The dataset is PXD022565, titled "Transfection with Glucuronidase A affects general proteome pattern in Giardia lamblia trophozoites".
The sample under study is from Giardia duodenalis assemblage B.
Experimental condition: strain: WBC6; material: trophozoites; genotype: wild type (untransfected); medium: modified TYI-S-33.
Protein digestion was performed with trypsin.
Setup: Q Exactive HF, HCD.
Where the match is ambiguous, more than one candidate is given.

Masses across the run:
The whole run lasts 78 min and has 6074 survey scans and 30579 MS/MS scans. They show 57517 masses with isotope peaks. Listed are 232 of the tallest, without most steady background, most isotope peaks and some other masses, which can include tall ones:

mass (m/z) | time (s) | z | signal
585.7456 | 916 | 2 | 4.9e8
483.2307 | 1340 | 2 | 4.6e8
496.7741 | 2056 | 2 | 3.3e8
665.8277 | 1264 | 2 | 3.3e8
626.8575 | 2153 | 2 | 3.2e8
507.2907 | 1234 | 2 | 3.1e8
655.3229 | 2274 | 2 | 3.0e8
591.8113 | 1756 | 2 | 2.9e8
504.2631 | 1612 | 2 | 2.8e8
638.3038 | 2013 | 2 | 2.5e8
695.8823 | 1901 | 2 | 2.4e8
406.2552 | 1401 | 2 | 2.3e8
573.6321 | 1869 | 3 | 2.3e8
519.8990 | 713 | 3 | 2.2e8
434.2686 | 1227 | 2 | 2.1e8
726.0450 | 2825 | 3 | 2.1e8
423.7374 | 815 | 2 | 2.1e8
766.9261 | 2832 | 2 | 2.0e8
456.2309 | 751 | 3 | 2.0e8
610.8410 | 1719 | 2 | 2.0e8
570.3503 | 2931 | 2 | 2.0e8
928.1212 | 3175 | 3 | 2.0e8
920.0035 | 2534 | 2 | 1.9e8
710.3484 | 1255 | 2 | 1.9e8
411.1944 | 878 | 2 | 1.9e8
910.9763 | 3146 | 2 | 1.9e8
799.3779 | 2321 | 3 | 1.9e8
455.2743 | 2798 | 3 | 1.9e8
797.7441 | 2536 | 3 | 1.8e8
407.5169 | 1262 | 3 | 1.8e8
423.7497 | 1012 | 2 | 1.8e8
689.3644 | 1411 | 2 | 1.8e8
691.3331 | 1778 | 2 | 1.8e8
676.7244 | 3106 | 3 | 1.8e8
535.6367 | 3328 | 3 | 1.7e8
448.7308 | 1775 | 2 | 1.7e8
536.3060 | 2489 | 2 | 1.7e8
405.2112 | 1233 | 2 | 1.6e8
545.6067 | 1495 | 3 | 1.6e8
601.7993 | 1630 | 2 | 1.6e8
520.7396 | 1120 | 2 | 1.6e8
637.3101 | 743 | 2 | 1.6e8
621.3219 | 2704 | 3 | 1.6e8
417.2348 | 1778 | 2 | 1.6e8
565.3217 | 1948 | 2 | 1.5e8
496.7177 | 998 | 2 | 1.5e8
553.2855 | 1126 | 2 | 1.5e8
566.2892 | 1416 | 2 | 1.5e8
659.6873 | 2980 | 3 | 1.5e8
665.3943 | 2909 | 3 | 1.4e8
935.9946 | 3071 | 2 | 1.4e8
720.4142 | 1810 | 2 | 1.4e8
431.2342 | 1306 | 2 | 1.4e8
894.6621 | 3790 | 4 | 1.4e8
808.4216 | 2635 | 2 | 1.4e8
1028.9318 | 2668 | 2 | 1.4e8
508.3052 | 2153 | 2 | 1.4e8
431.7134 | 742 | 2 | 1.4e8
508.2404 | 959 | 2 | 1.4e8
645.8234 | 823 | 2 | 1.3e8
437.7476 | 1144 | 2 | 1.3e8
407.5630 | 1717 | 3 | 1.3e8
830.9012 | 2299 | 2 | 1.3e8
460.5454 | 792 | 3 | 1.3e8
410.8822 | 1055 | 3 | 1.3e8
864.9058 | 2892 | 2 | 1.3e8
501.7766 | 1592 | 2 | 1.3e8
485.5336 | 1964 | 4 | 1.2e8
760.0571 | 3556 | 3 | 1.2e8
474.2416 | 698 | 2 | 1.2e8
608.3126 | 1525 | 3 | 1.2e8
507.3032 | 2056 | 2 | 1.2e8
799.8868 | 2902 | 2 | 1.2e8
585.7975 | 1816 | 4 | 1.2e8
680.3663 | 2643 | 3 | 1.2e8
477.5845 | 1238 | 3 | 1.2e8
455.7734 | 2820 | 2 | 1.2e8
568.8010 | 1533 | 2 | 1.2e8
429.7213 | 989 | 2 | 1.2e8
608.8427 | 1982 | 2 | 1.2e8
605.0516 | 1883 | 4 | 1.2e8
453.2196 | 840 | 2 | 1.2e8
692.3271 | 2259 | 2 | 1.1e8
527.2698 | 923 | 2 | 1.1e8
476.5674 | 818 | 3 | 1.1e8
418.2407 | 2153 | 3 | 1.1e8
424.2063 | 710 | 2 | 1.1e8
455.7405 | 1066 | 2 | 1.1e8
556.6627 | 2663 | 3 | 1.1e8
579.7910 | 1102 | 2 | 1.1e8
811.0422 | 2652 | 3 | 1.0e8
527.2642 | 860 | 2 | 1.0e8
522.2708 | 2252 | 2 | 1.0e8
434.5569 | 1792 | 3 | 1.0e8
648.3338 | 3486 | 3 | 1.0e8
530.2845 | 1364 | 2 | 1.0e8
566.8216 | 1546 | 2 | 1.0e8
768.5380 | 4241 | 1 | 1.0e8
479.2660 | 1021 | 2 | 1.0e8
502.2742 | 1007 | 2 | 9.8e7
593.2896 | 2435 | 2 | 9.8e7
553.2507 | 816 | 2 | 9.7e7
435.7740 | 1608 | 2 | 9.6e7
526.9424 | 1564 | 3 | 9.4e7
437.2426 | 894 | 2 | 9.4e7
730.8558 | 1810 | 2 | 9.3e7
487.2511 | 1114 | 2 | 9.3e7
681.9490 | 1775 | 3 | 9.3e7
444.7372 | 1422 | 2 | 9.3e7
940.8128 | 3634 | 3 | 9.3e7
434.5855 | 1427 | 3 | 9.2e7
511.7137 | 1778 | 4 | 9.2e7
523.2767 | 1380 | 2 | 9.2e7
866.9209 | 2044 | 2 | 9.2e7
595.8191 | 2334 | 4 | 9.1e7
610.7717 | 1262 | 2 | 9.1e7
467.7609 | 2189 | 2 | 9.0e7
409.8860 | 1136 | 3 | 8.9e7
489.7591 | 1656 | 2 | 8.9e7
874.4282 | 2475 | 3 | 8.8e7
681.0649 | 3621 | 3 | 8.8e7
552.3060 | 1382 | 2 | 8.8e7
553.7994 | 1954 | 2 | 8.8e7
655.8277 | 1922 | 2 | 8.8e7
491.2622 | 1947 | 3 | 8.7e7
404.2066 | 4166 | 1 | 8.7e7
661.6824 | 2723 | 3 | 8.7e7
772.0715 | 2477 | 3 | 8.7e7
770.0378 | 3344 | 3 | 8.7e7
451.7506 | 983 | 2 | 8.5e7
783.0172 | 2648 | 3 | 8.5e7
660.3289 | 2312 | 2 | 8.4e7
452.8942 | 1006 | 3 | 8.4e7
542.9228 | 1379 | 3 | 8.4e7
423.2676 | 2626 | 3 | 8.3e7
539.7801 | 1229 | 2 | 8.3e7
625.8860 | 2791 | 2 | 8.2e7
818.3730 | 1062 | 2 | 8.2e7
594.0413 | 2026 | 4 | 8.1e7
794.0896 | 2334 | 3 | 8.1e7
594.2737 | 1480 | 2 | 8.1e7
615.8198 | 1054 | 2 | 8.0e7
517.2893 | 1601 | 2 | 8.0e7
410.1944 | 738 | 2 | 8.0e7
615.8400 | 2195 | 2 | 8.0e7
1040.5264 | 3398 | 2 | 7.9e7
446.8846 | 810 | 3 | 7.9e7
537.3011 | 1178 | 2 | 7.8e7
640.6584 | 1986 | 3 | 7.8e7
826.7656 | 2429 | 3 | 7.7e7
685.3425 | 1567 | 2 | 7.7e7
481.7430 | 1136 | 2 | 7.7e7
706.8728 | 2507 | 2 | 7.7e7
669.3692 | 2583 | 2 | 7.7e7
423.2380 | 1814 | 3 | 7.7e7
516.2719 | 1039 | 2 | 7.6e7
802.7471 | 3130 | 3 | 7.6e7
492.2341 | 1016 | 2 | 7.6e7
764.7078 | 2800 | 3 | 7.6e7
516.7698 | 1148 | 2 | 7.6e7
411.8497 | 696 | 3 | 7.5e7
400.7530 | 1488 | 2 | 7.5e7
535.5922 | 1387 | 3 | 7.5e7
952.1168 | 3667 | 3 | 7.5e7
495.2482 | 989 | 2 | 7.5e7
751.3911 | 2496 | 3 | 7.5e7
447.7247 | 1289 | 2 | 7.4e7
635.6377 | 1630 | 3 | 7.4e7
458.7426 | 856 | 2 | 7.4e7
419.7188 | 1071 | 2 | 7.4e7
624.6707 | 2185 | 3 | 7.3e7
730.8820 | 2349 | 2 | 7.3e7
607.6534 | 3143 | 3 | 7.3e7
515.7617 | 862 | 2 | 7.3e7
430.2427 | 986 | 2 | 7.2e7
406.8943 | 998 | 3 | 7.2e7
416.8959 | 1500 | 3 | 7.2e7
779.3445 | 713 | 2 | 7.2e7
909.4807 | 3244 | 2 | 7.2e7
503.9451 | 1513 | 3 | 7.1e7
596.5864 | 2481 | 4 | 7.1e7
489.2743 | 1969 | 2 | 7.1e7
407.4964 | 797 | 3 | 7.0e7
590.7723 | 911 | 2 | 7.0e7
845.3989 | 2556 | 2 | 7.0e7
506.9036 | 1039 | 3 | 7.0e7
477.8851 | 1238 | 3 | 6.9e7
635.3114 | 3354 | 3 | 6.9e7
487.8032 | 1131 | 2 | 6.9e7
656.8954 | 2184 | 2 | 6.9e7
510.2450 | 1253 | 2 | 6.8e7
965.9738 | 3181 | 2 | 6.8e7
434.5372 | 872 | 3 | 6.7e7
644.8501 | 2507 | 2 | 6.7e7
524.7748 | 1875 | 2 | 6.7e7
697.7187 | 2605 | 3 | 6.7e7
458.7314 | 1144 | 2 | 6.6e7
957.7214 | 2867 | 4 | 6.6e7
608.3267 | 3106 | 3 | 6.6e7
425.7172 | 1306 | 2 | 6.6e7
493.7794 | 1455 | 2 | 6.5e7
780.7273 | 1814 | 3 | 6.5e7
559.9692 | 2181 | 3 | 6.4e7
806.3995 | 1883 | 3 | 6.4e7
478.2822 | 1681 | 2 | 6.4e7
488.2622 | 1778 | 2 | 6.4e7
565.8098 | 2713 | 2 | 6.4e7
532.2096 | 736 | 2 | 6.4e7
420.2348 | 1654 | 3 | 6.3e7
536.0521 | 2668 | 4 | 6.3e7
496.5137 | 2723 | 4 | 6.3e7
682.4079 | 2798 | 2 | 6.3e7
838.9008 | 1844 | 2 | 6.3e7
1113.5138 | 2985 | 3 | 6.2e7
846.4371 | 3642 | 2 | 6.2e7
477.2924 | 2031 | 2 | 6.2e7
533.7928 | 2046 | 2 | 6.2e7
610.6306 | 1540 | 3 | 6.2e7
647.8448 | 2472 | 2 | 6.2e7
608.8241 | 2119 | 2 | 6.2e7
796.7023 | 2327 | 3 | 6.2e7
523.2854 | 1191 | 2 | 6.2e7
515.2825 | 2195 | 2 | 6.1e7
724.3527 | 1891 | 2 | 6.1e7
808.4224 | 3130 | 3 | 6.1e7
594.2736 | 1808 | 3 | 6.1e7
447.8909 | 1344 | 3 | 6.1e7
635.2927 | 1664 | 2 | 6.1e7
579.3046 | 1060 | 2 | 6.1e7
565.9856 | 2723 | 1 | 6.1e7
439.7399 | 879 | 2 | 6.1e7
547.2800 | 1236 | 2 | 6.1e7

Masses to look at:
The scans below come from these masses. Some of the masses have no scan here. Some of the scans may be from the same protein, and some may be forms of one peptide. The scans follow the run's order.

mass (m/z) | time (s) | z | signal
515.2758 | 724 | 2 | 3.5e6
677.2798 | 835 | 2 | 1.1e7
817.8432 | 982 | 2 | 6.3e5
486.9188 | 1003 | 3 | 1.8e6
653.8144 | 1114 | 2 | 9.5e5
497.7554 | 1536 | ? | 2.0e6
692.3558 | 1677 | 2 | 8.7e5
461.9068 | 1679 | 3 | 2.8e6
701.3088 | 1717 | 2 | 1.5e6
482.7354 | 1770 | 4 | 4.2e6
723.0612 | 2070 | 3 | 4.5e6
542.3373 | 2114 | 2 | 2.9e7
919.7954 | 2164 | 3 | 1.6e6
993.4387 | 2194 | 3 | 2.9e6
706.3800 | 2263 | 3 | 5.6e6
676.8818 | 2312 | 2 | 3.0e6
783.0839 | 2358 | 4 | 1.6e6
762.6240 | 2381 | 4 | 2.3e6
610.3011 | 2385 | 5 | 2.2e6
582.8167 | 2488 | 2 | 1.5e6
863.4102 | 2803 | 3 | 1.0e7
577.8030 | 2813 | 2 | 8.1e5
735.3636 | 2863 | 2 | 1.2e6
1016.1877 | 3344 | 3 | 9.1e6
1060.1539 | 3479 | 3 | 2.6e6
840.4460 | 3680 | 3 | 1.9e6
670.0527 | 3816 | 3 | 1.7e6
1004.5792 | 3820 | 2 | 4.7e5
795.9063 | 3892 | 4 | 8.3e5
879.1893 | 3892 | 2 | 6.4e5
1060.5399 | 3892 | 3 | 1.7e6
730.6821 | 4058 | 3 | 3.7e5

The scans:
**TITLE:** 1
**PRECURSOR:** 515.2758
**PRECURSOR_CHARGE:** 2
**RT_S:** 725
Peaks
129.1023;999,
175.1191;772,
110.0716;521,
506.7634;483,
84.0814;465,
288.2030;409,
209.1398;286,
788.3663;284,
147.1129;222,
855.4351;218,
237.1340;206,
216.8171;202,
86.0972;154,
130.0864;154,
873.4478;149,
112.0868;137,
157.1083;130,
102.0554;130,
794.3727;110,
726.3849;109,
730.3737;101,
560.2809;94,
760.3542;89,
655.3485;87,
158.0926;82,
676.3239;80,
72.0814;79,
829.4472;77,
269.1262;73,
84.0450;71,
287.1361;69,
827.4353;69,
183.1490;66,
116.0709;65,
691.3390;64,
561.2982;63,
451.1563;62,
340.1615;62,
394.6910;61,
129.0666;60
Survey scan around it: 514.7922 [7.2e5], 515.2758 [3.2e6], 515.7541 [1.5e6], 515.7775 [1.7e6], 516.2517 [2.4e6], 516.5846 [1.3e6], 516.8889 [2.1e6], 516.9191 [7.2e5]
Suggested sequence: RLAENAAER
Estimated probability: 99%
Annotated peaks: 84.05 imm(E-H2O), 86.10 imm(L/I), 102.06 imm(E), 112.09 imm(R-NH3), 157.11 y1-H2O+, 158.09 y1-NH3+, 175.12 y1+, 287.14 y2-NH3+, 506.76 prec-NH3++, 560.28 y5+, 655.35 b6+, 726.38 b7+, 760.35 y7+, 827.44 a8+, 855.44 b8+, 873.45 y8+

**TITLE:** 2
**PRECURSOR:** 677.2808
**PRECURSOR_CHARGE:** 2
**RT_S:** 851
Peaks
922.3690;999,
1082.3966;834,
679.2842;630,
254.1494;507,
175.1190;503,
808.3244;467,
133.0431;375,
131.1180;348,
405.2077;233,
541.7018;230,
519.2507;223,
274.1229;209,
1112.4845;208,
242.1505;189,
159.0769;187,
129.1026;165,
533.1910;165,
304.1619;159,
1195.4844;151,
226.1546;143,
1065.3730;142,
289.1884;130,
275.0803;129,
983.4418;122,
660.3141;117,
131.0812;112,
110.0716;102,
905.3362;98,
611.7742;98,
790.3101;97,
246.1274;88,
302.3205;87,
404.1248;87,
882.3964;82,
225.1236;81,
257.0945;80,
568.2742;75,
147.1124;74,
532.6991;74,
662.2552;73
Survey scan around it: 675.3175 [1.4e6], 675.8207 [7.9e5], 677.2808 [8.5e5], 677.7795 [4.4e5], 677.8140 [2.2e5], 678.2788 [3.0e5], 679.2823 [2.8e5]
Suggested sequence: GTLC(cam)NEC(cam)NTER
Estimated probability: 99%
Annotated peaks: 131.08 a2+, 133.04 imm(C(cam)), 159.08 b2+, 175.12 y1+, 246.13 internal LC(cam)-CO, 254.15 b3-H2O+, 274.12 internal LC(cam), 275.08 internal C(cam)N, 304.16 y2+, 404.12 internal C(cam)NE, 405.21 y3+, 519.25 y4+, 532.70 y8-H2O++, 533.19 y8-NH3++, 541.70 y8++, 662.26 y5-NH3+, 679.28 y5+, 790.31 y6-H2O+, 808.32 y6+, 905.34 y7-NH3+, 922.37 y7+, 1065.37 y8-NH3+, 1082.40 y8+, 1195.48 y9+

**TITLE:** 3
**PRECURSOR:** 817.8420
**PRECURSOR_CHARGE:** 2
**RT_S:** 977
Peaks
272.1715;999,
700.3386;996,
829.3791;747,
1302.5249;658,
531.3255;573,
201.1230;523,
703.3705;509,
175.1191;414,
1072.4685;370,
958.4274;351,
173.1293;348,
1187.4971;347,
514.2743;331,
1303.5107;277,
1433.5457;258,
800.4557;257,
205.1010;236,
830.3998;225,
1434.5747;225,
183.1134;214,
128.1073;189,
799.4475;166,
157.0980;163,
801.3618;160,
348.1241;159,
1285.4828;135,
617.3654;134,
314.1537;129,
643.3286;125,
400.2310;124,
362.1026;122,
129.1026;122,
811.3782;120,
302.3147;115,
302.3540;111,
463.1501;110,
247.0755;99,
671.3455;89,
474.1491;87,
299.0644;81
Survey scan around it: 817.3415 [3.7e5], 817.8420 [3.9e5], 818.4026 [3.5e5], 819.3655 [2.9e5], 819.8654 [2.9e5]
Suggested sequence: VTMDDNEEGENQPR isolated at M+1
Estimated probability: 99%
Annotated peaks: 173.13 a2+, 175.12 y1+, 183.11 b2-H2O+, 201.12 b2+, 247.08 internal MD, 272.17 y2+, 314.15 b3-H2O+, 348.12 internal TMD, 362.10 internal MDD, 400.23 y3+, 463.15 internal TMDD, 474.15 internal DDNE, 514.27 y4+, 700.34 y6+, 811.38 y7-H2O+, 829.38 y7+, 958.43 y8+, 1072.47 y9+, 1187.50 y10+, 1285.48 y11-NH3+, 1302.52 y11+, 1433.55 y12+

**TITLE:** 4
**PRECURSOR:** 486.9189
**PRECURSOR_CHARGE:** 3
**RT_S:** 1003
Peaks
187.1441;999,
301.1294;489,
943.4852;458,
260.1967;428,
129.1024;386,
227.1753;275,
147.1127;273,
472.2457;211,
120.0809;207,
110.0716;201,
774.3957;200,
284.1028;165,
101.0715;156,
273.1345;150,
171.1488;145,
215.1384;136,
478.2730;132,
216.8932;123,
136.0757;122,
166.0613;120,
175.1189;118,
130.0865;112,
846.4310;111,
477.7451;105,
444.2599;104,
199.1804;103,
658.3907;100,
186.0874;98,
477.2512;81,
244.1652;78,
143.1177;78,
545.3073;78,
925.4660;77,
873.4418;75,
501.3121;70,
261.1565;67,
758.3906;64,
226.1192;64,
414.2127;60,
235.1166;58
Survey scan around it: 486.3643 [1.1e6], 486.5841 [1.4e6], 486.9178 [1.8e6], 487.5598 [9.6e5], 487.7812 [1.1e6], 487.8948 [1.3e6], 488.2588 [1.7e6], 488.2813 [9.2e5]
Suggested sequence: TIYHPPGTTTQNK isolated at M+1
Estimated probability: 90%
Annotated peaks: 101.07 imm(Q), 110.07 imm(H), 129.10 y1-H2O+, 130.09 y1-NH3+, 136.08 imm(Y), 147.11 y1+, 187.14 a2+, 215.14 b2+, 261.16 y2+, 414.21 internal IYH, 472.25 y9++, 846.43 y8+, 925.47 y9-H2O+, 943.49 y9+

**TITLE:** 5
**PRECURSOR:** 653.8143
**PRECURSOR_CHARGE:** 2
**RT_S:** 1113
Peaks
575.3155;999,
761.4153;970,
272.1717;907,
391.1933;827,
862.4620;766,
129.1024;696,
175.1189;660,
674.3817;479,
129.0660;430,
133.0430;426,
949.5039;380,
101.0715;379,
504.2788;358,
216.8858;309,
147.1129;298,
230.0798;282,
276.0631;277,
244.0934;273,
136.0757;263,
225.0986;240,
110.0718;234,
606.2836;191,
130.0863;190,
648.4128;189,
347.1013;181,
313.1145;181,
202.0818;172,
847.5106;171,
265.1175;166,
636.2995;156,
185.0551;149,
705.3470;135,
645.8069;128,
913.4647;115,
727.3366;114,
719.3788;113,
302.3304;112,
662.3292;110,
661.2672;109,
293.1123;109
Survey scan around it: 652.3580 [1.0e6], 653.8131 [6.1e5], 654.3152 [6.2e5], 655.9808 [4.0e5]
Suggested sequence: GADNSTSVAISER
Estimated probability: 99%
Annotated peaks: 101.07 a2+, 129.07 b2+, 175.12 y1+, 202.08 internal NS, 244.09 b3+, 391.19 y3+, 504.28 y4+, 575.32 y5+, 674.38 y6+, 761.42 y7+, 862.46 y8+, 949.50 y9+

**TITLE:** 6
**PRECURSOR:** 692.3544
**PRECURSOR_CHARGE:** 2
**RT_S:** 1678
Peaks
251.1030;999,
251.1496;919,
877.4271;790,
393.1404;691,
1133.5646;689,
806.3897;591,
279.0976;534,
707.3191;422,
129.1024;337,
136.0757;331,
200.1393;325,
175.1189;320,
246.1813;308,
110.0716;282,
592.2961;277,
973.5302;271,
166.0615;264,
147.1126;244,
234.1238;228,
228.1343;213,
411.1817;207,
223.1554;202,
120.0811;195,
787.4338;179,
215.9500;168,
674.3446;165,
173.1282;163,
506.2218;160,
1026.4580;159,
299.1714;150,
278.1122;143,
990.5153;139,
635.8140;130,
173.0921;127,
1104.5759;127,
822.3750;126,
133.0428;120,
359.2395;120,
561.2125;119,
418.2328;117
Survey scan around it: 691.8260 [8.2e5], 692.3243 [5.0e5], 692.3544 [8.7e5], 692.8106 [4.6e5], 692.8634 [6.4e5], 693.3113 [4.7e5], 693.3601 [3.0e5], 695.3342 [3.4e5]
Suggested sequence: LHC(cam)SVLAEDAIR
Estimated probability: 99%
Annotated peaks: 110.07 imm(H), 133.04 imm(C(cam)), 175.12 y1+, 223.16 a2+, 251.15 b2+, 359.24 y3+, 411.18 b3+, 635.81 y11++, 674.34 y6+, 787.43 y7+, 973.53 y9+, 1133.56 y10+
Probably mixed in: DYNLAVDSSGDVK [z=2] - 147.11 y1+, 246.18 y2+, 279.10 b2+, 393.14 b3+, 418.23 y4+, 506.22 b4+, 592.30 y6+, 707.32 y7+, 806.39 y8+, 877.43 y9+, 990.52 y10+

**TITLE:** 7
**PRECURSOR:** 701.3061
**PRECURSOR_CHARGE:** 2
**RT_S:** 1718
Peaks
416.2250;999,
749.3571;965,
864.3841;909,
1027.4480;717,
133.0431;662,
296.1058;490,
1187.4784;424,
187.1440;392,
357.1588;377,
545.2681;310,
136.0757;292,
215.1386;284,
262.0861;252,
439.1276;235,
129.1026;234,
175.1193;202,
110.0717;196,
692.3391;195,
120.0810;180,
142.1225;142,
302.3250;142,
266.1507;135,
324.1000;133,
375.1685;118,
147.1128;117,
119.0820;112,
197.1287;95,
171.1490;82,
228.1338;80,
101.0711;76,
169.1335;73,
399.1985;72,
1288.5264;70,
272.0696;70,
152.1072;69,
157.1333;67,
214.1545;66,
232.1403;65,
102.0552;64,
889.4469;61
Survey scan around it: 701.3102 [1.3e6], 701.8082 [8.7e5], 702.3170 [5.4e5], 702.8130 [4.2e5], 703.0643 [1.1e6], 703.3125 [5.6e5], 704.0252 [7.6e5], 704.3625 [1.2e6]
Suggested sequence: LTC(cam)YDGFEPSGR
Estimated probability: 99%
Annotated peaks: 102.06 imm(E), 120.08 imm(F), 133.04 imm(C(cam)), 136.08 imm(Y), 175.12 y1+, 187.14 a2+, 197.13 b2-H2O+, 215.14 b2+, 232.14 y2+, 262.09 internal TC(cam), 296.11 internal C(cam)Y-CO, 324.10 internal C(cam)Y, 357.16 b3-H2O+, 375.17 b3+, 399.20 y4-NH3+, 416.23 y4+, 439.13 internal C(cam)YD, 545.27 y5+, 692.34 y6+, 749.36 y7+, 864.38 y8+, 1027.45 y9+, 1187.48 y10+, 1288.53 y11+

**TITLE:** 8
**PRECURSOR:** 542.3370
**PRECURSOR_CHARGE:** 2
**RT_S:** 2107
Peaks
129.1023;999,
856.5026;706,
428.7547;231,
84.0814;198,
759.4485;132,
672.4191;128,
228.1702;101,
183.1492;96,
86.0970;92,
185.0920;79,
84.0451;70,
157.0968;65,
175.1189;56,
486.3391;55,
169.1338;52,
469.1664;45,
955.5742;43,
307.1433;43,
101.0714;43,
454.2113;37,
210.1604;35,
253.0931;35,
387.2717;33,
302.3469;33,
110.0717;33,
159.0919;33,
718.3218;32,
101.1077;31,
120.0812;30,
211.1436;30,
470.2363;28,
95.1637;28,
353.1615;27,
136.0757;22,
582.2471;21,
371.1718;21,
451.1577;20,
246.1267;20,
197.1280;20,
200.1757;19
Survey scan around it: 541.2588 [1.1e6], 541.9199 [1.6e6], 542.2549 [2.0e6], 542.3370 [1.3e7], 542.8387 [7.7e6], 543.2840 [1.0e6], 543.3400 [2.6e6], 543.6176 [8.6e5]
Suggested sequence: KVPSWVVLR
Estimated probability: 99%
Annotated peaks: 84.08 imm(K-NH3), 86.10 imm(L/I), 101.11 a1+, 157.10 internal PS-CO, 159.09 imm(W), 169.13 internal VP-CO, 175.12 y1+, 185.09 internal PS, 197.13 internal VP, 200.18 a2+, 210.16 b2-H2O+, 211.14 b2-NH3+, 228.17 b2+, 353.16 internal PSW-H2O, 371.17 internal PSW, 387.27 y3+, 428.75 y7++, 470.24 internal VPSW, 486.34 y4+, 672.42 y5+, 759.45 y6+, 856.50 y7+, 955.57 y8+

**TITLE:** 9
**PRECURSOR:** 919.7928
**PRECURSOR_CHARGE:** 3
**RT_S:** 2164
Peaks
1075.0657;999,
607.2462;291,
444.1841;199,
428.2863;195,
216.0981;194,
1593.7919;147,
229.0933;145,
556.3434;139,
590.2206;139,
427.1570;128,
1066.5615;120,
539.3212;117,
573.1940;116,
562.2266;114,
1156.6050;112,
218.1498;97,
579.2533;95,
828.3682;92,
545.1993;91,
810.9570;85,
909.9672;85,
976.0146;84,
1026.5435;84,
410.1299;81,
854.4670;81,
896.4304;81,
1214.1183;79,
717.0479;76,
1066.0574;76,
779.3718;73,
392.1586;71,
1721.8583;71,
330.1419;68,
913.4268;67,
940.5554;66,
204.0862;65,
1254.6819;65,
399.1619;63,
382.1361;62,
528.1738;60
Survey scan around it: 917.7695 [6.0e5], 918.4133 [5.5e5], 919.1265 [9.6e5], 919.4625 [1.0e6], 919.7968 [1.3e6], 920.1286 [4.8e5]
Suggested sequence: TNNNYPTDQSGPLVQADRLDQPIAK isolated at M+2
Estimated probability: 99%
Annotated peaks: 216.10 b2+, 218.15 y2+, 229.09 internal NN, 330.14 b3+, 392.16 internal NNY, 427.16 b4-NH3+, 428.29 y4+, 444.18 b4+, 539.32 y5-NH3+, 556.34 y5+, 579.25 a5+, 590.22 b5-NH3+, 607.25 b5+, 810.96 y15++, 854.47 y16++, 940.56 y8+, 976.01 y18++, 1026.54 y19++, 1066.06 y20-H2O++, 1066.56 y20-NH3++, 1075.07 y20++, 1156.61 y21++, 1254.68 y11+

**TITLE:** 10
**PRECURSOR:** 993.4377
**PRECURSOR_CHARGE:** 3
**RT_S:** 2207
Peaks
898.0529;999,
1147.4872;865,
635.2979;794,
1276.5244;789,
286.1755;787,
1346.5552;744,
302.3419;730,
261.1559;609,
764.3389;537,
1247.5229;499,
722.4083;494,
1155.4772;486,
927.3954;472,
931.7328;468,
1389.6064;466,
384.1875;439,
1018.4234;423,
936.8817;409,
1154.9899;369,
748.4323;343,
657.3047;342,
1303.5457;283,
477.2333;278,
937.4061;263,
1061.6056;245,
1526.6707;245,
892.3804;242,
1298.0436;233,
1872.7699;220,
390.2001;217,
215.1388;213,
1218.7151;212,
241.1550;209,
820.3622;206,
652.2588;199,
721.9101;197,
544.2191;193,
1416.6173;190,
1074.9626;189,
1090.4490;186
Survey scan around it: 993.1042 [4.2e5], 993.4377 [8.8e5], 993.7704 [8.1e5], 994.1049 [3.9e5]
Suggested sequence: ALTPTGQC(cam)IYGC(cam)EHLEGYYEGTSEGGK isolated at M+1
Estimated probability: 99%
Annotated peaks: 215.14 internal LT, 261.16 y3+, 286.18 b3+, 384.19 internal PTGQ, 390.20 y4+, 477.23 y5+, 544.22 internal PTGQC(cam), 635.30 y7+, 657.30 internal PTGQC(cam)I, 764.34 y8+, 927.40 y9+, 931.73 y25+++, 936.88 y17++, 1018.42 y18++, 1074.96 y19++, 1090.45 y10+, 1147.49 y11+, 1154.99 y20++, 1247.52 y22++, 1276.52 y12+, 1298.04 y23++, 1346.56 y24++, 1389.61 y13+, 1526.67 y14+, 1872.77 y17+

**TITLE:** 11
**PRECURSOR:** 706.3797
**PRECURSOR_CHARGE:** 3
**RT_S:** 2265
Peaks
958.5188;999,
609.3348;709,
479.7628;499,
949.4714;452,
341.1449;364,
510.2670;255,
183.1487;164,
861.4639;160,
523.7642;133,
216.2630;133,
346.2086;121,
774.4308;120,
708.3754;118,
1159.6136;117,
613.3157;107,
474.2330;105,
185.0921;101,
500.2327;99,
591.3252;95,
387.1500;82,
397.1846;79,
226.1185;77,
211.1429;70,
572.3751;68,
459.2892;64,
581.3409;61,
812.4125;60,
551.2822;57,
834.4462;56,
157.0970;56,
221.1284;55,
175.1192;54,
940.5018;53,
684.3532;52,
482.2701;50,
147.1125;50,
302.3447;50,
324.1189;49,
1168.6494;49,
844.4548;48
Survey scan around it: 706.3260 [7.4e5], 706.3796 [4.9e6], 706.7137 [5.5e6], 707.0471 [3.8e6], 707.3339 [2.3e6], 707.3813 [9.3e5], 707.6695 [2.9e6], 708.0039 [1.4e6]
Suggested sequence: TASHIVPQDPLPSSDLIAQK
Estimated probability: 99%
Annotated peaks: 147.11 y1+, 157.10 internal PS-CO, 183.15 internal PL-CO, 185.09 internal PS, 211.14 internal PL, 226.12 internal PQ, 341.14 internal PQD, 346.21 y3+, 387.15 internal PSSD, 397.18 b4+, 459.29 y4+, 479.76 y9++, 482.27 a5+, 500.23 internal PSSDL, 510.27 b5+, 523.76 b10++, 551.28 internal PQDPL, 572.38 y5+, 581.34 a6+, 591.33 b6-H2O+, 609.33 b6+, 613.32 internal PSSDLI, 774.43 y7+, 834.45 b8+, 861.46 y8+, 940.50 y9-H2O+, 949.47 b9+, 958.52 y9+, 1159.61 b11+, 1168.65 y11+

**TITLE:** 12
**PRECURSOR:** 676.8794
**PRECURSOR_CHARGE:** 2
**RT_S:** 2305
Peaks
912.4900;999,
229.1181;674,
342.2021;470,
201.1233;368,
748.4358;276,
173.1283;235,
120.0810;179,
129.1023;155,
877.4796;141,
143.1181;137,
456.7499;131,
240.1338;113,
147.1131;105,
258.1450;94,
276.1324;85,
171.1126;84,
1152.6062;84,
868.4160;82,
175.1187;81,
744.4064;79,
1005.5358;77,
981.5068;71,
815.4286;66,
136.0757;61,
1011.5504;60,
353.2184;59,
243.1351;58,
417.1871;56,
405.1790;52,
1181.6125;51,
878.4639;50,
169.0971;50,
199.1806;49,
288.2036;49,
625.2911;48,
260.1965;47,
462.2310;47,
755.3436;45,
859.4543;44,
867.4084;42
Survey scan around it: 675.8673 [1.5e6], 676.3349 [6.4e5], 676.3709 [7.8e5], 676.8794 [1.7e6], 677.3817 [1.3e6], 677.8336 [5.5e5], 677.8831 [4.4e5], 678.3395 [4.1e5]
Suggested sequence: DLLVPAAGAQELR
Estimated probability: 99%
Annotated peaks: 169.10 internal PA, 175.12 y1+, 201.12 a2+, 229.12 b2+, 240.13 internal PAA, 243.14 internal EL, 288.20 y2+, 342.20 b3+, 456.75 y9++, 744.41 y7+, 815.43 y8+, 912.49 y9+, 1011.55 y10+

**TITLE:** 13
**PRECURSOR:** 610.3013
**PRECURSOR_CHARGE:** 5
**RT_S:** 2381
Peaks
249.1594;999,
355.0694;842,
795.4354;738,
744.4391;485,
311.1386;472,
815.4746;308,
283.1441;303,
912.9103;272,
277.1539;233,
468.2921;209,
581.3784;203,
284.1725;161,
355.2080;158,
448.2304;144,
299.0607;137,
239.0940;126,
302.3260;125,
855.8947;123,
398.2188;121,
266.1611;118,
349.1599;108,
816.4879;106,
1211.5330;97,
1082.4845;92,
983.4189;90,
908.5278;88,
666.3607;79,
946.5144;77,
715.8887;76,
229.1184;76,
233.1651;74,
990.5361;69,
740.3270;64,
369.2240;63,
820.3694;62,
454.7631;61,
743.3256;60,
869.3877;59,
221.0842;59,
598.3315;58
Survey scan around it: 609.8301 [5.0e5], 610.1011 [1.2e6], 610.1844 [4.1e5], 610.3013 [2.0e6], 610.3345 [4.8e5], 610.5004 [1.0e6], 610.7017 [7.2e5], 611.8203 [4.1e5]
Suggested sequence: YLPGGHVYEENVEKGDAGANMAYLLAHK isolated at M+1
Estimated probability: 85%
Annotated peaks: 249.16 a2+, 266.16 y2-H2O+, 277.15 b2+, 284.17 y2+, 349.16 internal PGGH, 355.21 y3+, 448.23 internal PGGHV, 468.29 y4+, 581.38 y5+, 744.44 y6+, 815.47 y7+, 946.51 y8+

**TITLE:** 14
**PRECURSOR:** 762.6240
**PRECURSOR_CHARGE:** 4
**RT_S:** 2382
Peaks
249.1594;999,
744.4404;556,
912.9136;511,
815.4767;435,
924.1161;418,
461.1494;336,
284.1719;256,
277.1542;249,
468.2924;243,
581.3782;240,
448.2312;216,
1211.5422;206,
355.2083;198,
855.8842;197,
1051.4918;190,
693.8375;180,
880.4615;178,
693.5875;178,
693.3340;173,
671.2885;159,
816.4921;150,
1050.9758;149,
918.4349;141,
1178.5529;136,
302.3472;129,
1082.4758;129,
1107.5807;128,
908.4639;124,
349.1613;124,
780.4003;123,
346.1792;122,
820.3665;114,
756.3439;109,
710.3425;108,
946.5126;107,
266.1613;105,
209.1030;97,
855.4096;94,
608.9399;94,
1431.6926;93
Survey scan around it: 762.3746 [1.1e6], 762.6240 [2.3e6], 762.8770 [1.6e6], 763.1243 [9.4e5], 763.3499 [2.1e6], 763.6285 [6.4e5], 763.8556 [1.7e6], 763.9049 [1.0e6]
Suggested sequence: YLPGGHVYEENVEKGDAGANMAYLLAHK isolated at M+1
Estimated probability: 90%
Annotated peaks: 209.10 internal AH, 249.16 a2+, 266.16 y2-H2O+, 277.15 b2+, 284.17 y2+, 349.16 internal PGGH, 355.21 y3+, 448.23 internal PGGHV, 468.29 y4+, 581.38 y5+, 693.33 y26++++, 693.59 y26++++ 13C, 693.84 y26++++ 13C2, 744.44 y6+, 780.40 y15++, 815.48 y7+, 924.12 y26+++, 946.51 y8+, 1050.98 b20++, 1431.69 y14+

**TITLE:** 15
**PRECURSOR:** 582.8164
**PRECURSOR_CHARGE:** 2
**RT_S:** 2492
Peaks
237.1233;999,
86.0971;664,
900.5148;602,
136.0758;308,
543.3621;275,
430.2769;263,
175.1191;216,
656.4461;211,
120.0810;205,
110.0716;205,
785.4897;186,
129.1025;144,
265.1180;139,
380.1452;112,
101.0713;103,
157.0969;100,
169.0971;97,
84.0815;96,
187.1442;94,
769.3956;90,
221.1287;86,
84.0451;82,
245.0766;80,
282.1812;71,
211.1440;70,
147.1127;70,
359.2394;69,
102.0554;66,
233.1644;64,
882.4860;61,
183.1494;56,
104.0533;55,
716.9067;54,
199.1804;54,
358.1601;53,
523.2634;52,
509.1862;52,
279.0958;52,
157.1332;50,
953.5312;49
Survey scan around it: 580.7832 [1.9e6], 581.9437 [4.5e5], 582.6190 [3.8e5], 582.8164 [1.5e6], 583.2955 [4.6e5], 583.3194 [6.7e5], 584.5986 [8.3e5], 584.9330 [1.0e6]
Suggested sequence: TYDELIAAIR
Estimated probability: 99%
Annotated peaks: 84.05 imm(E-H2O), 86.10 imm(L/I), 102.06 imm(E), 136.08 imm(Y), 175.12 y1+, 237.12 a2+, 245.08 internal DE, 265.12 b2+, 279.10 internal YD, 358.16 internal DEL, 359.24 y3+, 380.15 b3+, 430.28 y4+, 509.19 b4+, 543.36 y5+, 656.45 y6+, 785.49 y7+, 900.51 y8+

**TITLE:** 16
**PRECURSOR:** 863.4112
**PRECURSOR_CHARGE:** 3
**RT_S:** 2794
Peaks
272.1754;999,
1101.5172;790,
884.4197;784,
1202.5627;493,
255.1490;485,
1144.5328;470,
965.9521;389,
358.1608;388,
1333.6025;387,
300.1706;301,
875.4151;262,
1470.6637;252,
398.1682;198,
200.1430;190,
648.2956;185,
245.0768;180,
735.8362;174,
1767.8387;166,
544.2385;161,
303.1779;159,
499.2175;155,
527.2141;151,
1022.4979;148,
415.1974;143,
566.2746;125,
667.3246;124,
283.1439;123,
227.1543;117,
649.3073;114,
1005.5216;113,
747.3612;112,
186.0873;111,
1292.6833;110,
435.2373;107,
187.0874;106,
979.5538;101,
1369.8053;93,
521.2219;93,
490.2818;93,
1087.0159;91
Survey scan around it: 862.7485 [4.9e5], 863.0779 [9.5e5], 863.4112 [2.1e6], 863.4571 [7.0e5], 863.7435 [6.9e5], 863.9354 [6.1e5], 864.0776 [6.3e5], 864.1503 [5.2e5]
Suggested sequence: WLDELYPSLHMTPEQVSEEQR isolated at M+1
Estimated probability: 99%
Annotated peaks: 245.08 internal DE, 272.18 a2+, 300.17 b2+, 303.18 y2+, 358.16 internal LDE, 415.20 b3+, 435.24 internal PSLH, 521.22 internal DELY, 544.24 b4+, 566.27 internal PSLHM, 648.30 y5+, 667.32 internal PSLHMT, 735.84 y12++, 747.36 y6+, 875.42 y7+, 884.42 y15++, 965.95 y16++, 1022.50 y17++, 1087.02 y18++, 1101.52 y9+, 1144.53 y19++, 1202.56 y10+, 1333.60 y11+, 1470.66 y12+, 1767.84 y15+

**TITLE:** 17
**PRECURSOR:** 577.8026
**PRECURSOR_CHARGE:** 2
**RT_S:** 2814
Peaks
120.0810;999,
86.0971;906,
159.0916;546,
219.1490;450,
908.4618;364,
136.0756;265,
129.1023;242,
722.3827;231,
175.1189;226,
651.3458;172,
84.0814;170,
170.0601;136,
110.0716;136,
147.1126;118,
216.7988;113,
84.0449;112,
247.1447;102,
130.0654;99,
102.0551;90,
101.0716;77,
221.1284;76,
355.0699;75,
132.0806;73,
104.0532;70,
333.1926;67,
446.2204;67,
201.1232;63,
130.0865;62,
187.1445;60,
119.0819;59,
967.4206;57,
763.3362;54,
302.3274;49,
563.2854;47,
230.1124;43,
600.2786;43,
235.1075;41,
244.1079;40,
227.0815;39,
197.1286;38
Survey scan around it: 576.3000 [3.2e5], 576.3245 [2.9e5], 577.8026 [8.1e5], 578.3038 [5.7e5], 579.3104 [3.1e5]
Suggested sequence: FVWASEFIR
Estimated probability: 99%
Annotated peaks: 84.04 imm(E-H2O), 86.10 imm(L/I), 102.06 imm(E), 120.08 imm(F), 159.09 imm(W), 175.12 y1+, 219.15 a2+, 247.14 b2+, 446.22 y7-NH3++, 651.35 y5+, 722.38 y6+, 908.46 y7+

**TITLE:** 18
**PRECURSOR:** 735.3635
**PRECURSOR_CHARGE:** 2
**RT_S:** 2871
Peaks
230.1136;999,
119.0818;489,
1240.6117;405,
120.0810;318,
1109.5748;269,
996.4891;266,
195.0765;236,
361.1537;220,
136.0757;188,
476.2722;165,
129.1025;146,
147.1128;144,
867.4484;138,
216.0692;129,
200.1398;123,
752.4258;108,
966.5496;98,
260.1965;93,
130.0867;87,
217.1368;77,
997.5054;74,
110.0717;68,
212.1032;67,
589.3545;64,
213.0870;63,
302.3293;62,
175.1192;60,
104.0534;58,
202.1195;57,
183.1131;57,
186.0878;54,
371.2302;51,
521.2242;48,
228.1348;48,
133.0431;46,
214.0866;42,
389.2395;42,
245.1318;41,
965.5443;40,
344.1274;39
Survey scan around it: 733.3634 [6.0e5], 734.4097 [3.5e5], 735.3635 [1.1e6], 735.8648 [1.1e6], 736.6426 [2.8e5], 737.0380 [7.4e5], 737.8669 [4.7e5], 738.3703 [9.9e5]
Suggested sequence: TQMLEDYLSELK
Estimated probability: 99%
Annotated peaks: 104.05 imm(M), 129.10 y1-H2O+, 130.09 y1-NH3+, 136.08 imm(Y), 147.11 y1+, 202.12 a2+, 212.10 b2-H2O+, 213.09 b2-NH3+, 217.14 internal ML-CO, 230.11 b2+, 245.13 internal ML, 260.20 y2+, 344.13 b3-NH3+, 361.15 b3+, 371.23 y3-H2O+, 389.24 y3+, 476.27 y4+, 521.22 internal LEDY, 589.35 y5+, 752.43 y6+, 867.45 y7+, 996.49 y8+, 1109.57 y9+, 1240.61 y10+

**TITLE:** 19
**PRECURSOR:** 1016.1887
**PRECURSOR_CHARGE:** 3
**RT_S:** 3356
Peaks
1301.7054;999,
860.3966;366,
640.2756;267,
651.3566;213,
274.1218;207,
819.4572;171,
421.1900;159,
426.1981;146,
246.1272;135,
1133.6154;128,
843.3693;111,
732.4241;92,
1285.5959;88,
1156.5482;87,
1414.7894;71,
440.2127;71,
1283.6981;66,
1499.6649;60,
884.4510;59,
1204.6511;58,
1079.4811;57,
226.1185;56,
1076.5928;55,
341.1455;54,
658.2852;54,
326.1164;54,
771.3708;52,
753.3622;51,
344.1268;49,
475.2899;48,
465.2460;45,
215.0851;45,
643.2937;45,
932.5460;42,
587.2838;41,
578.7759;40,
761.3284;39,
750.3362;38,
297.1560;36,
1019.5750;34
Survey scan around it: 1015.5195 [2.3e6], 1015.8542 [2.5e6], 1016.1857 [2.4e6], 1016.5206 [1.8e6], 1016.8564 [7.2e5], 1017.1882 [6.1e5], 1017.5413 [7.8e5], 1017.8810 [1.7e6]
Suggested sequence: C(cam)IFPENVPAGAEMTLIPAGGSISGTVNTLK isolated at M+2
Estimated probability: 99%
Annotated peaks: 226.12 internal PAG, 246.13 a2+, 274.12 b2+, 297.16 internal PAGA, 341.15 internal PEN, 421.19 b3+, 426.20 internal PAGAE, 440.21 internal PENV, 475.29 y4+, 651.36 y14++, 732.42 y7+, 761.33 b6+, 819.46 y8+, 843.37 b7-NH3+, 860.40 b7+, 932.55 y9+, 1019.58 y10+, 1076.59 y11+, 1133.62 y12+, 1156.55 b11+, 1204.65 y13+, 1283.70 y14-H2O+, 1285.60 b12+, 1301.71 y14+, 1414.79 y15+, 1499.66 b14-H2O+

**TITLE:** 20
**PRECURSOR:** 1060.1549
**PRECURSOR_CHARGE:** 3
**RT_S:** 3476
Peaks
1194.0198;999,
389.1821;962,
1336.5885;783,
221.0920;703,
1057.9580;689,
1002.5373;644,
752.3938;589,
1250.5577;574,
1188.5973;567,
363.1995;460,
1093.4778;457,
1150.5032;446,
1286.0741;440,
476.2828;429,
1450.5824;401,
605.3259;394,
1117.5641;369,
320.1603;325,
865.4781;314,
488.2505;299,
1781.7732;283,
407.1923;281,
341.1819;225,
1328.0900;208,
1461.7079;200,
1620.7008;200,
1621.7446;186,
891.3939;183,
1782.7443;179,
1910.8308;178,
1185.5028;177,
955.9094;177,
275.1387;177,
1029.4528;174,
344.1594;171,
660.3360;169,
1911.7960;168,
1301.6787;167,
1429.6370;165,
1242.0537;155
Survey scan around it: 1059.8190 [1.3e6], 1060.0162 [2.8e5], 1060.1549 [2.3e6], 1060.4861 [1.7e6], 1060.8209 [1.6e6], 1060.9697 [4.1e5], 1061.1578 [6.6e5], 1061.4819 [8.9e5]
Suggested sequence: GYVSVTALSNAGFEC(cam)C(cam)C(cam)IADHLFELSTR isolated at M+1
Estimated probability: 99%
Annotated peaks: 221.09 b2+, 320.16 b3+, 363.20 y3+, 389.18 b4-H2O+, 407.19 b4+, 476.28 y4+, 488.25 b5-H2O+, 605.33 y5+, 660.34 b7-H2O+, 752.39 y6+, 865.48 y7+, 891.39 y14++, 955.91 y15++, 1002.54 y8+, 1029.45 y16++, 1057.96 y17++, 1093.48 y18++, 1117.56 y9+, 1150.50 y19++, 1185.50 y20-NH3++, 1188.60 y10+, 1194.02 y20++, 1242.05 y21-NH3++, 1250.56 y21++, 1286.07 y22++, 1301.68 y11+, 1328.09 y23-NH3++, 1336.59 y23++, 1429.64 y25++, 1461.71 y12+, 1621.74 y13+, 1781.77 y14+, 1910.83 y15+

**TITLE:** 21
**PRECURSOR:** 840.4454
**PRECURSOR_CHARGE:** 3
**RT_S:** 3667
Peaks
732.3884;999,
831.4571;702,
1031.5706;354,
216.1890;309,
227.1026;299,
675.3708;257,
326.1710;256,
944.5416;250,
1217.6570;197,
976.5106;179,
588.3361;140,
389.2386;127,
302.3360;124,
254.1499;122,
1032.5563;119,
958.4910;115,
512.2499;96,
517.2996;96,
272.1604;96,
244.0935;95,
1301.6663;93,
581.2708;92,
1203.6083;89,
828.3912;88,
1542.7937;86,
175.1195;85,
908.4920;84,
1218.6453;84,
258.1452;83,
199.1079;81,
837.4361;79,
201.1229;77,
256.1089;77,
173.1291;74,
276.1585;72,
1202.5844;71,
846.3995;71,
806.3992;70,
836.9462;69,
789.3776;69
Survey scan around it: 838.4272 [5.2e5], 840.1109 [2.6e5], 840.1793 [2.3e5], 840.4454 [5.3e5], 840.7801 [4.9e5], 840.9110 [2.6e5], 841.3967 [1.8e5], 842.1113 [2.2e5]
Suggested sequence: GITYANSVGLPEVWSLVGSAQLEK isolated at M+1
Estimated probability: 99%
Annotated peaks: 173.13 internal SL-CO, 199.11 internal PE-CO, 201.12 internal SL, 227.10 internal PE, 254.15 b3-H2O+, 258.15 y2-H2O+, 272.16 b3+, 276.16 y2+, 326.17 internal PEV, 389.24 y3+, 512.25 internal PEVW, 517.30 y4+, 588.34 y5+, 675.37 y6+, 732.39 y7+, 789.38 b8-NH3+, 806.40 b8+, 831.46 y8+, 846.40 b9-NH3+, 944.54 y9+, 958.49 b10-H2O+, 976.51 b10+, 1031.57 y10+, 1202.58 b12+, 1217.66 y11+, 1301.67 b13+, 1542.79 y14+

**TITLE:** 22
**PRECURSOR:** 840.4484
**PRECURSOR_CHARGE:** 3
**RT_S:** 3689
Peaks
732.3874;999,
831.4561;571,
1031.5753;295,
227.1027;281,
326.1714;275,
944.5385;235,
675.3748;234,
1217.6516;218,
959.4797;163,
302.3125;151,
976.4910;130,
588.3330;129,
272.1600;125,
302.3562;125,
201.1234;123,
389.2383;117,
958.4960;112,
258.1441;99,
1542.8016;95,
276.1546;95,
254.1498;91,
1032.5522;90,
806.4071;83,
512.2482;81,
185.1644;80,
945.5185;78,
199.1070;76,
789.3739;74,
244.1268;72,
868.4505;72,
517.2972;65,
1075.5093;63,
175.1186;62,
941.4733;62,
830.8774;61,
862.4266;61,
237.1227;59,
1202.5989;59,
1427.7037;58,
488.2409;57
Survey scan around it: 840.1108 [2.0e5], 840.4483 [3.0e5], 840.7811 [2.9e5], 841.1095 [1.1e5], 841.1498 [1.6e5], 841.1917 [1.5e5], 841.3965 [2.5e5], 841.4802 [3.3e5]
Suggested sequence: GITYANSVGLPEVWSLVGSAQLEK isolated at M+1
Estimated probability: 99%
Annotated peaks: 199.11 internal PE-CO, 201.12 internal SL, 227.10 internal PE, 244.13 internal SVG, 254.15 b3-H2O+, 258.14 y2-H2O+, 272.16 b3+, 276.15 y2+, 326.17 internal PEV, 389.24 y3+, 512.25 internal PEVW, 517.30 y4+, 588.33 y5+, 732.39 y7+, 789.37 b8-NH3+, 806.41 b8+, 831.46 y8+, 944.54 y9+, 958.50 b10-H2O+, 959.48 b10-NH3+, 1031.58 y10+, 1202.60 b12+, 1217.65 y11+, 1542.80 y14+

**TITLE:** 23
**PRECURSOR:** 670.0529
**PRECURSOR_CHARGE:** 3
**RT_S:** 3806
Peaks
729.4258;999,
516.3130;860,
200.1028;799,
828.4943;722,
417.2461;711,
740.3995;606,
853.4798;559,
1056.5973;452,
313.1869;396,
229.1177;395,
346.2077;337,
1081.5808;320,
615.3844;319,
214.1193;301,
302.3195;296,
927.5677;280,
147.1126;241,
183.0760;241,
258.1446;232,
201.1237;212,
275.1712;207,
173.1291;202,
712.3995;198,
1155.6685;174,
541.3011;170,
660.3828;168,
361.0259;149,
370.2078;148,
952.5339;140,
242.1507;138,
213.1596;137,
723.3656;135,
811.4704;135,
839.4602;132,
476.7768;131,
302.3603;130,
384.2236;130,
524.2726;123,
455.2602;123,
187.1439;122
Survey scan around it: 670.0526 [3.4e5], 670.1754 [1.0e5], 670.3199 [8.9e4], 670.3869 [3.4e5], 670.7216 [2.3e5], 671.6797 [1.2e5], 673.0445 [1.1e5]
Suggested sequence: AQLQEGLLVEVVNVVAAQK
Estimated probability: 99%
Annotated peaks: 147.11 y1+, 183.08 b2-NH3+, 200.10 b2+, 201.12 internal VE-CO, 213.16 internal LV, 214.12 internal VN, 229.12 internal VE, 242.15 internal QL, 258.14 y2-NH3+, 275.17 y2+, 313.19 b3+, 346.21 y3+, 370.21 internal QLQ, 384.22 internal NVVA, 417.25 y4+, 516.31 y5+, 615.38 y6+, 712.40 y7-NH3+, 723.37 b7-NH3+, 729.43 y7+, 740.40 b7+, 811.47 y8-NH3+, 828.49 y8+, 853.48 b8+, 927.57 y9+, 952.53 b9+, 1056.60 y10+, 1081.58 b10+, 1155.67 y11+

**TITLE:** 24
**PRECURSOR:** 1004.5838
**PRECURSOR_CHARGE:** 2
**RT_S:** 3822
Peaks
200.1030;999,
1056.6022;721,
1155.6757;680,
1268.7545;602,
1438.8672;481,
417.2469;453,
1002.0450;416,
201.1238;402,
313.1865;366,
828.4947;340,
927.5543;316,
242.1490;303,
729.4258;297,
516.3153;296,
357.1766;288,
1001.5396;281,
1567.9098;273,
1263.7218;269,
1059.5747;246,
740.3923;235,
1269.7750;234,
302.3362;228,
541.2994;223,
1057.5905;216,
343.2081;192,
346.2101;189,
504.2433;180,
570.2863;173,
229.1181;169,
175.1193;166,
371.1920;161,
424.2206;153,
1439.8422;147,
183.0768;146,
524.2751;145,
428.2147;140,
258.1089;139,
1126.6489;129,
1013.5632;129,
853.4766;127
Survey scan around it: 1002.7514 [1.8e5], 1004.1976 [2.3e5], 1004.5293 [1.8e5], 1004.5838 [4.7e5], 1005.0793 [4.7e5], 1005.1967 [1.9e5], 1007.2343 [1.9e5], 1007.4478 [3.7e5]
Same neutral mass as scan 23, in a different charge state and at about the same time. Shared peaks include that scan's y3+, y4+, y5+, y7+, y8+, y9+, y10+ and y11+.
Suggested sequence: AQLQEGLLVEVVNVVAAQK
Estimated probability: 90%
Annotated peaks: 183.08 b2-NH3+, 200.10 b2+, 201.12 internal VE-CO, 229.12 internal VE, 242.15 internal QL, 258.11 internal QE, 313.19 b3+, 346.21 y3+, 371.19 internal LQE, 417.25 y4+, 424.22 b4-NH3+, 428.21 internal LQEG, 516.32 y5+, 570.29 b5+, 729.43 y7+, 740.39 b7+, 828.49 y8+, 853.48 b8+, 927.55 y9+, 1056.60 y10+, 1155.68 y11+, 1268.75 y12+, 1438.87 y14+, 1567.91 y15+

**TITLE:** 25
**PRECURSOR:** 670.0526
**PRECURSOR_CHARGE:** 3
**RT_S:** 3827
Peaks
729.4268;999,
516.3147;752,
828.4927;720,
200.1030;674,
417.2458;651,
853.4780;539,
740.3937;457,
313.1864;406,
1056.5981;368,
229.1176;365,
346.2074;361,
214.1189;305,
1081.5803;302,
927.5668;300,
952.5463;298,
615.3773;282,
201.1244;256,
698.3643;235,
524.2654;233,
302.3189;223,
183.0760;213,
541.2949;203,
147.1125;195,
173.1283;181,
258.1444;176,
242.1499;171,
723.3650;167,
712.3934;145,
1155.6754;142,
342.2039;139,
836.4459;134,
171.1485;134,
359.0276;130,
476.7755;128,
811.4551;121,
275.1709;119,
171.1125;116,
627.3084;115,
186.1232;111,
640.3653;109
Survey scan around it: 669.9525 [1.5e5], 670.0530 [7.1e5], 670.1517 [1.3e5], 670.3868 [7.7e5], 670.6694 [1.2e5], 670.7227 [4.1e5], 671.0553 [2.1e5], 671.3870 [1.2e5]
Same precursor as scan 23 and at about the same time. The peaks in common include that scan's y4+, y5+, y6+, y7+, y8+, y9+, y10+ and y11+.
Suggested sequence: AQLQEGLLVEVVNVVAAQK
Estimated probability: 99%
Annotated peaks: 147.11 y1+, 171.11 internal GL, 183.08 b2-NH3+, 186.12 internal VN-CO, 200.10 b2+, 201.12 internal VE-CO, 214.12 internal VN, 229.12 internal VE, 242.15 internal QL, 258.14 y2-NH3+, 275.17 y2+, 313.19 b3+, 342.20 internal LVE, 346.21 y3+, 417.25 y4+, 516.31 y5+, 615.38 y6+, 627.31 b6+, 712.39 y7-NH3+, 723.37 b7-NH3+, 729.43 y7+, 740.39 b7+, 828.49 y8+, 836.45 b8-NH3+, 853.48 b8+, 927.57 y9+, 952.55 b9+, 1056.60 y10+, 1081.58 b10+, 1155.68 y11+

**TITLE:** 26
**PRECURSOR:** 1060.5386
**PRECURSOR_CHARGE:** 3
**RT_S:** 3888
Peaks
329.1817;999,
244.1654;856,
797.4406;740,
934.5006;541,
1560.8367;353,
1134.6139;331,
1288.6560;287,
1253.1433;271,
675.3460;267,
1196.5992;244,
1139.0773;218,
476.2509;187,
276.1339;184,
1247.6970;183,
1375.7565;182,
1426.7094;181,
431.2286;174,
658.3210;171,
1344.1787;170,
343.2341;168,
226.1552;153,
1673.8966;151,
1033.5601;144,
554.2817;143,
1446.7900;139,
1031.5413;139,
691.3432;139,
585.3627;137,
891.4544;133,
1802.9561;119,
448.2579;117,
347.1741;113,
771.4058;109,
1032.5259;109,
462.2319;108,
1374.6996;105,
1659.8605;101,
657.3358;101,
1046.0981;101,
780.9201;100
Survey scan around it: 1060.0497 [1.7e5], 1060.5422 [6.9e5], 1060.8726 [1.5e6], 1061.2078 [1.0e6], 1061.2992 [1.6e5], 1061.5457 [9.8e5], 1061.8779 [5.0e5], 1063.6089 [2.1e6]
Suggested sequence: TNLFQALDSQMQEINAQLTVHPDIEVPK
Estimated probability: 99%
Annotated peaks: 226.16 y2-H2O+, 244.17 y2+, 276.13 internal FQ, 329.18 b3+, 343.23 y3+, 347.17 internal FQA, 448.26 a4+, 476.25 b4+, 554.28 internal PDIEV, 585.36 y5+, 657.34 b6-H2O+, 658.32 b6-NH3+, 675.35 b6+, 771.41 b7-NH3+, 780.92 y14++, 797.44 y7+, 934.50 y8+, 1031.54 y18++, 1033.56 y9+, 1134.61 y10+, 1139.08 y20++, 1196.60 y21++, 1247.70 y11+, 1253.14 y22++, 1288.66 y23++, 1344.18 y24-NH3++, 1375.76 y12+, 1446.79 y13+, 1560.84 y14+, 1802.96 y16+

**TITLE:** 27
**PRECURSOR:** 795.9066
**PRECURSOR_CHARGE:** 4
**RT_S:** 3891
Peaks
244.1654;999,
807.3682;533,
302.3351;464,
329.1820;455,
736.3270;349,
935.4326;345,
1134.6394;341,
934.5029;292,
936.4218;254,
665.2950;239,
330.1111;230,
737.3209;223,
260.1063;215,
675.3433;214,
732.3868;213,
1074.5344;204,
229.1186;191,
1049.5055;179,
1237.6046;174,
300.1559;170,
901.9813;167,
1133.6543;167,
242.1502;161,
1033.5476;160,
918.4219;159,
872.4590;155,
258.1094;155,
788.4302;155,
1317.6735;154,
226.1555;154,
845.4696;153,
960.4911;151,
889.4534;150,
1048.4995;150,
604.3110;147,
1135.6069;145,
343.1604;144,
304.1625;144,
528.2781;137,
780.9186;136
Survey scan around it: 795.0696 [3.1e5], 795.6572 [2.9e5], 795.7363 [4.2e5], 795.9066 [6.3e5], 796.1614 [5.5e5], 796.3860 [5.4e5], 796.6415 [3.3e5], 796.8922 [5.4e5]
Suggested sequence: TNLFQALDSQMQEINAQLTVHPDIEVPK isolated at M+1
Estimated probability: 85%
Annotated peaks: 226.16 y2-H2O+, 244.17 y2+, 300.16 internal ALD, 329.18 b3+, 604.31 b5+, 675.34 b6+, 780.92 y14++, 788.43 b7+, 901.98 y16++, 934.50 y8+, 1033.55 y9+

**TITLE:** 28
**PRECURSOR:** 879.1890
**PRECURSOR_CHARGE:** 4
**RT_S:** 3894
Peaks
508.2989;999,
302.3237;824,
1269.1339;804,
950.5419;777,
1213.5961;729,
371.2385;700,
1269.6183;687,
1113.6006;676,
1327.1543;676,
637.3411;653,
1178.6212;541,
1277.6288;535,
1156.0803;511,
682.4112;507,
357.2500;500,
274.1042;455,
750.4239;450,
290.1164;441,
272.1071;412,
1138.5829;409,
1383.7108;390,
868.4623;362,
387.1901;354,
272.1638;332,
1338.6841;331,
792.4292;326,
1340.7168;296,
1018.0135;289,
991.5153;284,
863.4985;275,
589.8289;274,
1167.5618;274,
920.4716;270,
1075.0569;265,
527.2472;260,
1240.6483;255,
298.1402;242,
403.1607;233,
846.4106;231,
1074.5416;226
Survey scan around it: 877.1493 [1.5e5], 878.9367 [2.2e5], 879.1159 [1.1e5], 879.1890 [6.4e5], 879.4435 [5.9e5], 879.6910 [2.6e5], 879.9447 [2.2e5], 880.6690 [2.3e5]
Suggested sequence: AMSADSLALVQDYLDAEHELNLYSLIEHPVR isolated at M+1
Estimated probability: 99%
Annotated peaks: 272.11 b3-H2O+, 274.10 internal SAD, 290.12 b3+, 371.24 y3+, 508.30 y4+, 637.34 y5+, 750.42 y6+, 863.50 y7+, 950.54 y8+, 1018.01 y17++, 1074.54 y18++, 1113.60 y9+, 1156.08 y19++, 1213.60 y20++, 1269.13 y21-NH3++, 1277.63 y21++, 1327.15 y22++, 1340.72 y11+, 1383.71 y23++

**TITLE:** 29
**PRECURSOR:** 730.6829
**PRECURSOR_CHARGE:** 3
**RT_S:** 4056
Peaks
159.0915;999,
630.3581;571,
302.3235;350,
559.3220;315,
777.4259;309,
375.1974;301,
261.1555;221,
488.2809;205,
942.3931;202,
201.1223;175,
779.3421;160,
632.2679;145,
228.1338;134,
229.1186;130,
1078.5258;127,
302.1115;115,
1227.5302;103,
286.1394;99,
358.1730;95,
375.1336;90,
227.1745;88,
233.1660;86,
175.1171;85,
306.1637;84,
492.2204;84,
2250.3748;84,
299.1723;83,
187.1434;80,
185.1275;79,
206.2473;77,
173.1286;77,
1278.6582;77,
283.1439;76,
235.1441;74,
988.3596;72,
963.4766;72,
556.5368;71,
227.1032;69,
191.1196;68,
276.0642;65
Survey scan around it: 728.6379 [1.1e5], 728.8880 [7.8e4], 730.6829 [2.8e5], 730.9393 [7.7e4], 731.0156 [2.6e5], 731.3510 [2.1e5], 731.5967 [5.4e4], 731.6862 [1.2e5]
Suggested sequence: SGIDC(cam)VFYVADWFAALNNK
Estimated probability: 98%
Annotated peaks: 159.09 imm(W), 185.13 internal AL, 201.12 internal ID-CO, 228.13 internal LN, 229.12 internal ID, 261.16 y2+, 276.06 internal DC(cam), 286.14 internal GID, 299.17 internal ALN, 302.11 internal DW, 358.17 y3-NH3+, 375.13 internal DC(cam)V, 375.20 y3+, 488.28 y4+, 559.32 y5+, 630.36 y6+, 632.27 b6+, 777.43 y7+, 779.34 b7+, 942.39 b8+, 1078.53 y9+, 1227.53 b11+

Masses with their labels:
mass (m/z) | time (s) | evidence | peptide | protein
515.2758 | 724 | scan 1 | RLAENAAER | -
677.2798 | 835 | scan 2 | GTLC(cam)NEC(cam)NTER | -
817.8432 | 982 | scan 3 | VTMDDNEEGENQPR isolated at M+1 | -
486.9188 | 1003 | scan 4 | TIYHPPGTTTQNK isolated at M+1 | -
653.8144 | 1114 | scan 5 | GADNSTSVAISER | -
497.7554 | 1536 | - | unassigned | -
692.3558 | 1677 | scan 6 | LHC(cam)SVLAEDAIR | -
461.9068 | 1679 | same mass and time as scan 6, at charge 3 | LHC(cam)SVLAEDAIR | -
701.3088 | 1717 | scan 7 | LTC(cam)YDGFEPSGR | tyrosine--tRNA ligase (A0A132NMW3)
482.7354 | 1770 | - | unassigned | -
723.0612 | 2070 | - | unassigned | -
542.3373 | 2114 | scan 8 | KVPSWVVLR | -
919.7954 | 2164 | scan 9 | TNNNYPTDQSGPLVQADRLDQPIAK isolated at M+2 | -
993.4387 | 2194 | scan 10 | ALTPTGQC(cam)IYGC(cam)EHLEGYYEGTSEGGK isolated at M+1 | -
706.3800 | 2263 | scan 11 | TASHIVPQDPLPSSDLIAQK | -
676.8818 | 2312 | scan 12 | DLLVPAAGAQELR | -
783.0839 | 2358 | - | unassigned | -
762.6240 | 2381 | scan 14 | YLPGGHVYEENVEKGDAGANMAYLLAHK isolated at M+1 | -
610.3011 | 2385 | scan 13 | YLPGGHVYEENVEKGDAGANMAYLLAHK isolated at M+1 | -
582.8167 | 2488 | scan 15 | TYDELIAAIR | -
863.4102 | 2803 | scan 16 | WLDELYPSLHMTPEQVSEEQR isolated at M+1 | -
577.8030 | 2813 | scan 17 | FVWASEFIR | tyrosine--tRNA ligase (A0A132NMW3)
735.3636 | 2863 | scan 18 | TQMLEDYLSELK | -
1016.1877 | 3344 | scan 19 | C(cam)IFPENVPAGAEMTLIPAGGSISGTVNTLK isolated at M+2 | -
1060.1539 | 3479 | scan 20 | GYVSVTALSNAGFEC(cam)C(cam)C(cam)IADHLFELSTR isolated at M+1 | -
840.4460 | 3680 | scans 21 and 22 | GITYANSVGLPEVWSLVGSAQLEK isolated at M+1 | -
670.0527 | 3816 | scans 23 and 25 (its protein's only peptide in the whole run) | AQLQEGLLVEVVNVVAAQK | Putative YjgF/ YER057c/ UK114 family protein (A0A132NU10) (rests on one peptide)
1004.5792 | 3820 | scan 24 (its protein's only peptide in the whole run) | AQLQEGLLVEVVNVVAAQK | Putative YjgF/ YER057c/ UK114 family protein (A0A132NU10) (rests on one peptide)
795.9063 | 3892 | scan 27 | TNLFQALDSQMQEINAQLTVHPDIEVPK isolated at M+1 | -
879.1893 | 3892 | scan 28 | AMSADSLALVQDYLDAEHELNLYSLIEHPVR isolated at M+1 | -
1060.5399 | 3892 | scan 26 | TNLFQALDSQMQEINAQLTVHPDIEVPK | -
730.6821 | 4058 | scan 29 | SGIDC(cam)VFYVADWFAALNNK | tyrosine--tRNA ligase (A0A132NMW3)

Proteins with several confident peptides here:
- Scans 7, 17 and 29: 3 peptides of tyrosine--tRNA ligase (QR46_4615, A0A132NMW3). These scans cover residues 57-68, 87-105 and 148-156 of its 399 residues.